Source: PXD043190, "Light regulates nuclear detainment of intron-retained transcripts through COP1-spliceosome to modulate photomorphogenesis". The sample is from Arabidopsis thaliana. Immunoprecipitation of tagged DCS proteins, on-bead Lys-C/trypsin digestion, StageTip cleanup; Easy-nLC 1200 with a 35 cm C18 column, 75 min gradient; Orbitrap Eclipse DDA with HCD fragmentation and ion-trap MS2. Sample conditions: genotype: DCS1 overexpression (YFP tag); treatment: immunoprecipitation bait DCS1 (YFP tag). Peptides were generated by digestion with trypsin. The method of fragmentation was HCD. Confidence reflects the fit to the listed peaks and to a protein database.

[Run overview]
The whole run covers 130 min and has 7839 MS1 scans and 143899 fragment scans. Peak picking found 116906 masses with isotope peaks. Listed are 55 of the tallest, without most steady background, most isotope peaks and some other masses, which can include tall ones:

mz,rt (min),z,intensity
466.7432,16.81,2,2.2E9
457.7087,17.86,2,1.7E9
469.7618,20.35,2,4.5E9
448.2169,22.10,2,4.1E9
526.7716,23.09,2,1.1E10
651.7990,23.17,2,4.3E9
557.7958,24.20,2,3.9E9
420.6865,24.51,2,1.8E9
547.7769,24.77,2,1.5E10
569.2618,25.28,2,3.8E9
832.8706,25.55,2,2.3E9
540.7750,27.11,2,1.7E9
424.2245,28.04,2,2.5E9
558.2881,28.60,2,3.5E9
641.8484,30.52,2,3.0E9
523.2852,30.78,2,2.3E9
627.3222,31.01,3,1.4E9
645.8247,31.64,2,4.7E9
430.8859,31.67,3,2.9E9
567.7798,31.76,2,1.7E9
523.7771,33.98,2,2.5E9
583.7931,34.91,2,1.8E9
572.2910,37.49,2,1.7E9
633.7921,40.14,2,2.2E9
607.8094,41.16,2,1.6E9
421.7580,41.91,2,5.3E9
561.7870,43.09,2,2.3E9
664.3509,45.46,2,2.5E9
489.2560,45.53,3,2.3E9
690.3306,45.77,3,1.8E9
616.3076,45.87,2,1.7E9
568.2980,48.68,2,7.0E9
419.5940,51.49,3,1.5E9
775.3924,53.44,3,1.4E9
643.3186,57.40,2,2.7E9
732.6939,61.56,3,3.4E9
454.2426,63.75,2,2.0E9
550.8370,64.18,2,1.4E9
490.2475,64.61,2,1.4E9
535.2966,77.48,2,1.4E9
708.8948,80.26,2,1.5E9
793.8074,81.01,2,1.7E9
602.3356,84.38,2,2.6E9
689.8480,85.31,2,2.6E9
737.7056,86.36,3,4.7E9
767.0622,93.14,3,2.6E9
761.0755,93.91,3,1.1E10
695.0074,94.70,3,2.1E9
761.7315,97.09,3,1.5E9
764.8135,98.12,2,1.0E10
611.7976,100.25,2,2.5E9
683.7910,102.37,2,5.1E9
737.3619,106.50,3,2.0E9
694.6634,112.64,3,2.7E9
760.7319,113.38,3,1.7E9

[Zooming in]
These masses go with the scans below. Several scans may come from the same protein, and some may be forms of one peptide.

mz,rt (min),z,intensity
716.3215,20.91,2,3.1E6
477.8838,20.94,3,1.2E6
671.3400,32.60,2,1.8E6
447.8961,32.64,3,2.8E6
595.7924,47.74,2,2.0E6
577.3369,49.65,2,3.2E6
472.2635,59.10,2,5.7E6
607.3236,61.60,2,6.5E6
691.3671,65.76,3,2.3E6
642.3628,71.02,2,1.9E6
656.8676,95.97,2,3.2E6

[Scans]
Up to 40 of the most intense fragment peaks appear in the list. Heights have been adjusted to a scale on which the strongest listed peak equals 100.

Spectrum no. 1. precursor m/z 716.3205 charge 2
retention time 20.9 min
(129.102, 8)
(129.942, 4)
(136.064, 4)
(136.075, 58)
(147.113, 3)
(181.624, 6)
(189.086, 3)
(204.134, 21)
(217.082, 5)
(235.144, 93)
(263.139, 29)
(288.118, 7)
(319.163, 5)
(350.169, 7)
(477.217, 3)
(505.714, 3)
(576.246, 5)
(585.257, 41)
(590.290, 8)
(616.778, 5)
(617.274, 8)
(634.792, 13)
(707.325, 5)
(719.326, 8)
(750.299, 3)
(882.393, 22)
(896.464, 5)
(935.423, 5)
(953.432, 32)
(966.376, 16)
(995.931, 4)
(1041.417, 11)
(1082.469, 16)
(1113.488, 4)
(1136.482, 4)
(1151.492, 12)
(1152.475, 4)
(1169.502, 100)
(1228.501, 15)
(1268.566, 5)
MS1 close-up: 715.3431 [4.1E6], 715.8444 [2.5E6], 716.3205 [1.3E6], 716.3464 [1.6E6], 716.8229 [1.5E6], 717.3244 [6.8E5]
Top hit: YVSEAYERDDGK
Est. probability: 0.99
Protein: Protein STRICTOSIDINE SYNTHASE-LIKE 9 (SSL9, Q9M1J6)
Explained peaks:
1169.50 y10
235.14 a2
136.08 imm Y
585.26 y10²⁺
953.43 y8
263.14 b2
882.39 y7
204.13 y2
1082.47 y9
1228.50 b10
634.79 y11²⁺
1151.49 y10-H2O
719.33 y6
590.29 y5
129.10 y1-H2O
350.17 b3
288.12 internal SEA
217.08 internal SE
935.42 y8-H2O
576.25 y10-H2O²⁺
319.16 y3
1268.57 y11
707.33 precursor-H2O²⁺
1152.48 y10-NH3
1113.49 b9
147.11 y1
189.09 internal SE-CO
477.22 y8²⁺

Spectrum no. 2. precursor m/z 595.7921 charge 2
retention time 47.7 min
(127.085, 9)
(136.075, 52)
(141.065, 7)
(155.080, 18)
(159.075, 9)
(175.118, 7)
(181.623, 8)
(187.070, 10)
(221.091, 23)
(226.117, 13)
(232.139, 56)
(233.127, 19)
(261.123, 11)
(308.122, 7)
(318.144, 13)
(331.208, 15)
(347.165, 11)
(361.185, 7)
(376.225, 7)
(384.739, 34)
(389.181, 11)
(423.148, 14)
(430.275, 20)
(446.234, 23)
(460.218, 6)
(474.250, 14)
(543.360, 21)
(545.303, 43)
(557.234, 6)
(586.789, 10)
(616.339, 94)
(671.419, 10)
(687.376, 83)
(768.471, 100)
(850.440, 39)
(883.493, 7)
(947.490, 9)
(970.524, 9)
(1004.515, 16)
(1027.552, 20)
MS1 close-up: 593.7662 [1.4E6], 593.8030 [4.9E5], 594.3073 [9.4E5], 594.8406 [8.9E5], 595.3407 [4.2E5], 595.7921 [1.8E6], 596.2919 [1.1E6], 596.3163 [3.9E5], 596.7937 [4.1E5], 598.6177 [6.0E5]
Top hit: GEGPYAAVVDGR
Est. probability: 0.99
Protein: Protein STRICTOSIDINE SYNTHASE-LIKE 9 (SSL9, Q9M1J6)
Explained peaks:
616.34 y6
687.38 y7
232.14 y2
136.08 imm Y
545.30 y5
850.44 y8
446.23 y4
233.13 internal PY-CO
155.08 internal GP
1004.52 y10
474.25 y9²⁺
318.14 internal GPY
389.18 internal GPYA
347.17 y3
261.12 internal PY
187.07 b2
586.79 precursor-H2O²⁺
947.49 y9
127.09 internal GP-CO
159.08 a2
175.12 y1
557.23 b6-H2O

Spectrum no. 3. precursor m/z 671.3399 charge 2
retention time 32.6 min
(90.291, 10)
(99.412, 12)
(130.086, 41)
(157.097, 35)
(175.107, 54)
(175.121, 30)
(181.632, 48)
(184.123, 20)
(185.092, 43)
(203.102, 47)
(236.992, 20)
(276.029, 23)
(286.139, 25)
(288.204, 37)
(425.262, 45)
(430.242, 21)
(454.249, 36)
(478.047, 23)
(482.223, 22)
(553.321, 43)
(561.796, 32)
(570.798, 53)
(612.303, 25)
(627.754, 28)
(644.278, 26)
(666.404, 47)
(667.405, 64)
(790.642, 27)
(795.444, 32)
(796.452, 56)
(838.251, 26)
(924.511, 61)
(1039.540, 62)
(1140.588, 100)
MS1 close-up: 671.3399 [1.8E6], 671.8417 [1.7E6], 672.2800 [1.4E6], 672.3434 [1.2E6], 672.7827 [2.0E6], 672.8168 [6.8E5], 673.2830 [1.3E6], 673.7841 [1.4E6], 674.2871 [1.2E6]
Top hit: TTTDQELQHLR
Est. probability: 0.99
Protein: Eukaryotic translation initiation factor 6-2 (EIF6-2, Q9M060)
Explained peaks:
175.11 a2
666.40 y5
203.10 b2
425.26 y3
553.32 y4
185.09 b2-H2O
288.20 y2
795.44 y6
175.12 y1
612.30 y10-NH3²⁺
286.14 b3-H2O

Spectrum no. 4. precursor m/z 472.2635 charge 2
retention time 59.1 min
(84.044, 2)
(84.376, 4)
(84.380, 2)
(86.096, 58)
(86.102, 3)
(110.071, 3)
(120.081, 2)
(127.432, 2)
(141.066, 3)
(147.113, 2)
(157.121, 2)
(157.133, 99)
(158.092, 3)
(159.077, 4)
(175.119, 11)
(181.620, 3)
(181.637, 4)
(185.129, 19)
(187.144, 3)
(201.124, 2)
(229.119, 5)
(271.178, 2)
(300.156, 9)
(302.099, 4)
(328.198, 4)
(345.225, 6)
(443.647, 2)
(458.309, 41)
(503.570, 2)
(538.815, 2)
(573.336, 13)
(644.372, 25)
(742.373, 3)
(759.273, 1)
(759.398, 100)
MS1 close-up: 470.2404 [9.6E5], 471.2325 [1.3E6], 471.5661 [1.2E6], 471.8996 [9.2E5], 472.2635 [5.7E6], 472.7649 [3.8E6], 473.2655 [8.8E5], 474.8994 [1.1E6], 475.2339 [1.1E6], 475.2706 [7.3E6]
Top hit: AIDADLGLR
Est. probability: 0.99
Protein: Septum site-determining protein minD homolog, chloroplastic (MIND1, Q9MBA2)
Explained peaks:
759.40 y7
157.13 a2
86.10 imm L/I
458.31 y4
644.37 y6
185.13 b2
573.34 y5
175.12 y1
300.16 b3
345.23 y3
229.12 internal ID
302.10 internal DAD
328.20 y3-NH3
742.37 y7-NH3
158.09 y1-NH3
271.18 y2-NH3
201.12 internal ID-CO

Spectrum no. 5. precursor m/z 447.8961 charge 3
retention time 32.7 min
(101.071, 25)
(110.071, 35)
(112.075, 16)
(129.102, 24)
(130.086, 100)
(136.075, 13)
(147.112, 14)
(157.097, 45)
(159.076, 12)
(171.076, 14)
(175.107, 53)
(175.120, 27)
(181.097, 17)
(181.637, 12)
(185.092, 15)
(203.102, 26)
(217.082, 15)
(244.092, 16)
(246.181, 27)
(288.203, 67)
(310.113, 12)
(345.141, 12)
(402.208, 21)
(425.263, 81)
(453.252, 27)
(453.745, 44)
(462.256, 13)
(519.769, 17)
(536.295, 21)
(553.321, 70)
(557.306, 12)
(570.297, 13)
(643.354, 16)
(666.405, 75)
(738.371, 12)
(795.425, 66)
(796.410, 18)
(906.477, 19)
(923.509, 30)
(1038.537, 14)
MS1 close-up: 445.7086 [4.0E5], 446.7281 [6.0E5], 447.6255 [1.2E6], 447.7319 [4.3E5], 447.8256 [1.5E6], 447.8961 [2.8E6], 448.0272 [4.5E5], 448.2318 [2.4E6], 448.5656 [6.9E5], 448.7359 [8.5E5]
Same neutral mass as scan 3, in a different charge state and at about the same time. Recurring here: that scan's b2, y1, y2, y3, y4 and y5.
Top hit: TTTDQELQHLR
Est. probability: 0.99
Protein: Eukaryotic translation initiation factor 6-2 (EIF6-2, Q9M060)
Explained peaks:
425.26 y3
666.41 y5
553.32 y4
288.20 y2
175.11 a2
453.75 y7-NH3²⁺
110.07 imm H
923.51 y7
175.12 y1
453.25 y7-H2O²⁺
203.10 b2
101.07 imm Q
536.30 y4-NH3
906.48 y7-NH3
519.77 y8²⁺
244.09 internal DQ
217.08 internal TD
185.09 b2-H2O
1038.54 y8
570.30 y9²⁺
462.26 y7²⁺
345.14 internal TDQ

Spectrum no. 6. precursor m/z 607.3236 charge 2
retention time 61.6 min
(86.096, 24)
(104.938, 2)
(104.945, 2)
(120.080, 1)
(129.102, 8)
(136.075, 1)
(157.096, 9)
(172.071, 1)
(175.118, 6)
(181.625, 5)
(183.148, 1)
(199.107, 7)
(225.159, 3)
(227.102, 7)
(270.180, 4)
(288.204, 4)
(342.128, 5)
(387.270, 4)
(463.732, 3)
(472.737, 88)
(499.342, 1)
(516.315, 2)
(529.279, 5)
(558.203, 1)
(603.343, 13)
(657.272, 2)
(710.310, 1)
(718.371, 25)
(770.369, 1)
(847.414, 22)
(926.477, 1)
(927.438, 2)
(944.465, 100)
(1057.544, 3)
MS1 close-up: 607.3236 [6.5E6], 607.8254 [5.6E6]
Top hit: GVIPEDSEVIR
Est. probability: 0.99
Protein: Septum site-determining protein minD homolog, chloroplastic (MIND1, Q9MBA2)
Explained peaks:
944.47 y8
472.74 y8²⁺
718.37 y6
86.10 imm L/I
847.41 y7
603.34 y5
157.10 b2
129.10 a2
227.10 internal PE
199.11 internal PE-CO
175.12 y1
529.28 y9²⁺
342.13 internal PED
288.20 y2
270.18 b3
387.27 y3
1057.54 y9
463.73 y8-H2O²⁺
657.27 internal PEDSEV
927.44 y8-NH3
516.32 y4
558.20 internal PEDSE

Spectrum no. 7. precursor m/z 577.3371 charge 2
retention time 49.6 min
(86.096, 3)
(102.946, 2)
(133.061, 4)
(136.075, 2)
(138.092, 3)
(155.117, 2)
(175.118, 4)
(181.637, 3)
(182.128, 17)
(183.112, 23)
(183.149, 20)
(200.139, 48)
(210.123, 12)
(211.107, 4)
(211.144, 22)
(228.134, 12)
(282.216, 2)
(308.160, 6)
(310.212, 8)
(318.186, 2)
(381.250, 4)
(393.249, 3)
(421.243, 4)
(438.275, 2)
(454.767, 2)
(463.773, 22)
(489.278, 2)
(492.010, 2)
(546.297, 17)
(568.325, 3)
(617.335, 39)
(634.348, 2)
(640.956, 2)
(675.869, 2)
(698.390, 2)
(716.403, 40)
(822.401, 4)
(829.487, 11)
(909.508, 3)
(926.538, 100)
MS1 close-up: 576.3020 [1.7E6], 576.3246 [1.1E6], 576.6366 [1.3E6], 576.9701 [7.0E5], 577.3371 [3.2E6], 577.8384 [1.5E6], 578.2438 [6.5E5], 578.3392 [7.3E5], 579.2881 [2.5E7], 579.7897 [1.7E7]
Top hit: QVPLVAGTVNR
Est. probability: 0.99
Protein: Eukaryotic translation initiation factor 6-2 (EIF6-2, Q9M060) (or a close relative)
Explained peaks:
926.54 y9
200.14 a2
716.40 y7
617.34 y6
211.14 internal PL
463.77 y9²⁺
183.15 internal PL-CO
546.30 y5
228.13 b2
210.12 b2-H2O
829.49 y8
310.21 internal VPL
308.16 b3-NH3
421.24 b4-NH3
381.25 internal PLVA
175.12 y1
211.11 b2-NH3
86.10 imm L/I
909.51 y9-NH3
489.28 y4
698.39 y7-H2O
454.77 y9-H2O²⁺
438.28 b4

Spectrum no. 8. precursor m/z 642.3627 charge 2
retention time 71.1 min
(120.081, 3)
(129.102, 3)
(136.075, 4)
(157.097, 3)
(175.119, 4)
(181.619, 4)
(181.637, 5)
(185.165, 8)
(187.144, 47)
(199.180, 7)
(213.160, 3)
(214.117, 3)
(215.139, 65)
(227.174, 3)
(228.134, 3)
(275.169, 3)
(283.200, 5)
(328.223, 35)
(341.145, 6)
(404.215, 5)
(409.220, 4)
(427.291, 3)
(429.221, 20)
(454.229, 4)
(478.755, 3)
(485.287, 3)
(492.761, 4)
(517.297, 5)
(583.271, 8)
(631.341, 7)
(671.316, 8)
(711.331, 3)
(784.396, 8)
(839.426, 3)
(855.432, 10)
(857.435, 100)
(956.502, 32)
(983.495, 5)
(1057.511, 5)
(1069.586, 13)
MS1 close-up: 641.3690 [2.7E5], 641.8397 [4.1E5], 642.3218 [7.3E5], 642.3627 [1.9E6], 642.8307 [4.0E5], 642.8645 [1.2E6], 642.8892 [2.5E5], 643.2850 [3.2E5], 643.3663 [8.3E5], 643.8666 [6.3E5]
Top hit: TLIVPENLEGAK
Est. probability: 0.99
Protein: Protein STRICTOSIDINE SYNTHASE-LIKE 9 (SSL9, Q9M1J6)
Explained peaks:
857.44 y8
215.14 b2
187.14 a2
328.22 b3
956.50 y9
429.22 y8²⁺
1069.59 y10
583.27 internal PENLE
185.17 internal IV-CO
199.18 internal LI-CO
631.34 y6
341.15 internal PEN
517.30 y5
404.22 y4
454.23 internal PENL
129.10 y1-H2O
227.17 internal LI
275.17 y3
427.29 b4
839.43 y8-H2O
228.13 internal NL
213.16 internal IV
478.76 y9²⁺

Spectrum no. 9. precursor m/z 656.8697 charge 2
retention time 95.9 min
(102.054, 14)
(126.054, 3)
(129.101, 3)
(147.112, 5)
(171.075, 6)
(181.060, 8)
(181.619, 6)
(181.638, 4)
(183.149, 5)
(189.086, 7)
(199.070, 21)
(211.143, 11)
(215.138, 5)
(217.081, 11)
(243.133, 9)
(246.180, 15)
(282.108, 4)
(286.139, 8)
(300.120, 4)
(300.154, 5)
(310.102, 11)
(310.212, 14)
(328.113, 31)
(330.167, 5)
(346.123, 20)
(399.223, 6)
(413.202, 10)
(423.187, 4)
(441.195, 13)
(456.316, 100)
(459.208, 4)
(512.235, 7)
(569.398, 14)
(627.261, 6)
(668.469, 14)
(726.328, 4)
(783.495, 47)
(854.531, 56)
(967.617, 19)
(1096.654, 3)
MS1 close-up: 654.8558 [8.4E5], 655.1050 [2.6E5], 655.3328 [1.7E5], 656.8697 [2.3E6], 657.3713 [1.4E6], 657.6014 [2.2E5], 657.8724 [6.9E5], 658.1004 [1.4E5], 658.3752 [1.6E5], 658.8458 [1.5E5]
Top hit: ESELADVIPIVK
Est. probability: 0.99
Protein: Eukaryotic translation initiation factor 6-2 (EIF6-2, Q9M060)
Explained peaks:
456.32 y4
854.53 y8
783.50 y7
328.11 b3-H2O
199.07 b2-H2O
346.12 b3
967.62 y9
246.18 y2
569.40 y5
102.05 a1
668.47 y6
310.21 internal VIP
441.20 b4-H2O
211.14 internal IP
217.08 b2
243.13 internal EL
286.14 internal ADV
189.09 a2
512.24 b5-H2O
627.26 b6-H2O
399.22 internal LADV
330.17 internal SEL
183.15 internal IP-CO
300.15 internal LAD
147.11 y1
215.14 internal EL-CO
459.21 b4
726.33 b7-H2O
1096.65 y10
129.10 y1-H2O

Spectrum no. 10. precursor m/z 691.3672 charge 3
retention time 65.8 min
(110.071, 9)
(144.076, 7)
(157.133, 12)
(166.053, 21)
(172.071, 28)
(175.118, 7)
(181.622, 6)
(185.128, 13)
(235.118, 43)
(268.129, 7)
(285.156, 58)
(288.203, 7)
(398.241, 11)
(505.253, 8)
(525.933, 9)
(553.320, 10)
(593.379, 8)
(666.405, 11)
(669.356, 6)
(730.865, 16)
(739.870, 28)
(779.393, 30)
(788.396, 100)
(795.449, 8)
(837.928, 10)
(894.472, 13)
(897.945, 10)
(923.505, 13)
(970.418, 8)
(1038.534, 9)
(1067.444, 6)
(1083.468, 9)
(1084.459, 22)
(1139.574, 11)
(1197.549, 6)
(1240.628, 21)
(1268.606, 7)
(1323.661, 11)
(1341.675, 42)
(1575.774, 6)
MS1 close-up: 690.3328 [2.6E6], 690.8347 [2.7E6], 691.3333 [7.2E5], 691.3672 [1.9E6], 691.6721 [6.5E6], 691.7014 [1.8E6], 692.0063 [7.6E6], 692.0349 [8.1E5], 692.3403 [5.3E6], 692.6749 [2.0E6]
Against scan 5, this peptide measures about 730.41 Da heavier. Recurring here: that scan's y1, y2, y4, y5, y7 and y8.
Top hit: NGLLVPHTTTDQELQHLR
Est. probability: 0.99
Protein: Eukaryotic translation initiation factor 6-2 (EIF6-2, Q9M060)
Explained peaks:
788.40 y13²⁺
285.16 b3
235.12 internal PH
1341.68 y11
779.39 y13-H2O²⁺
172.07 b2
739.87 y12²⁺
1240.63 y10
730.87 y12-H2O²⁺
923.51 y7
894.47 y15²⁺
666.41 y5
1139.57 y9
398.24 b4
1323.66 y11-H2O
553.32 y4
837.93 y14²⁺
1038.53 y8
110.07 imm H
795.45 y6
144.08 a2
268.13 b3-NH3
175.12 y1
288.20 y2
1575.77 y13

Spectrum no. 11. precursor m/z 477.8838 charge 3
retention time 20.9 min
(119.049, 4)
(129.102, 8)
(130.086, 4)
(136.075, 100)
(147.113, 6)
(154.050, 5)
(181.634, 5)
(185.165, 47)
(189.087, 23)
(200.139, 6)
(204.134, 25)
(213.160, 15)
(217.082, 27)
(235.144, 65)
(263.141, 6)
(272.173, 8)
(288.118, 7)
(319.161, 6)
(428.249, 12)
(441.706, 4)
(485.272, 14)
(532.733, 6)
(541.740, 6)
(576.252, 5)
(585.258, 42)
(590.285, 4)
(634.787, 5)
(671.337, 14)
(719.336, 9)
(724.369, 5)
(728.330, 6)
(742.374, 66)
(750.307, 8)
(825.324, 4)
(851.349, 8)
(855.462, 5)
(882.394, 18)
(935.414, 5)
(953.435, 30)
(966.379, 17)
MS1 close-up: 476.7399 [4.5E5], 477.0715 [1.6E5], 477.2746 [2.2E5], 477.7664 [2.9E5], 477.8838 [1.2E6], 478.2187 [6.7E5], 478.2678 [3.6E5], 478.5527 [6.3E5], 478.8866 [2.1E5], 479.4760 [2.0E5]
Same neutral mass as scan 1, at another charge and at about the same time. Recurring here: scan 1's y2, y3, y5, y6, y7, y8, y10²⁺ and y11²⁺.
Top hit: YVSEAYERDDGK
Est. probability: 0.99
Protein: Protein STRICTOSIDINE SYNTHASE-LIKE 9 (SSL9, Q9M1J6)
Explained peaks:
136.08 imm Y
235.14 a2
585.26 y10²⁺
953.44 y8
217.08 internal SE
204.13 y2
189.09 internal SE-CO
882.39 y7
719.34 y6
129.10 y1-H2O
288.12 internal SEA
147.11 y1
263.14 b2
541.74 y9²⁺
319.16 y3
532.73 y9-H2O²⁺
634.79 y11²⁺
935.41 y8-H2O
576.25 y10-H2O²⁺
441.71 y7²⁺
130.09 y1-NH3
590.29 y5

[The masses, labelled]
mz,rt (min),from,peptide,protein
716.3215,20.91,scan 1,YVSEAYERDDGK,SSL9
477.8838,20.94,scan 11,YVSEAYERDDGK,SSL9
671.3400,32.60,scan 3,TTTDQELQHLR,EIF6-2
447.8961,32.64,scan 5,TTTDQELQHLR,EIF6-2
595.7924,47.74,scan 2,GEGPYAAVVDGR,SSL9
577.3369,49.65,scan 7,QVPLVAGTVNR,EIF6-2 (or a close relative)
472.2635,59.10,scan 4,AIDADLGLR,MIND1
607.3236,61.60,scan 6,GVIPEDSEVIR,MIND1
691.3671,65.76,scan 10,NGLLVPHTTTDQELQHLR,EIF6-2
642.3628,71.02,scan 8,TLIVPENLEGAK,SSL9
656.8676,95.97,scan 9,ESELADVIPIVK,EIF6-2

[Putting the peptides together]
- Scans 1, 2, 8 and 11: 3 peptides of Protein STRICTOSIDINE SYNTHASE-LIKE 9 (SSL9, Q9M1J6). These scans cover residues 27-38, 63-74 and 342-353 of its 370 residues.
- Scans 3, 5, 7, 9 and 10: 4 peptides of Eukaryotic translation initiation factor 6-2 (EIF6-2, Q9M060). These scans cover residues 39-50, 68-85 and 178-188 of its 245 residues. 1 of the peptides could also come from a close relative.
- Scans 4 and 6: 2 peptides of Septum site-determining protein minD homolog, chloroplastic (MIND1, Q9MBA2). These scans cover residues 92-100 and 262-272 of its 326 residues.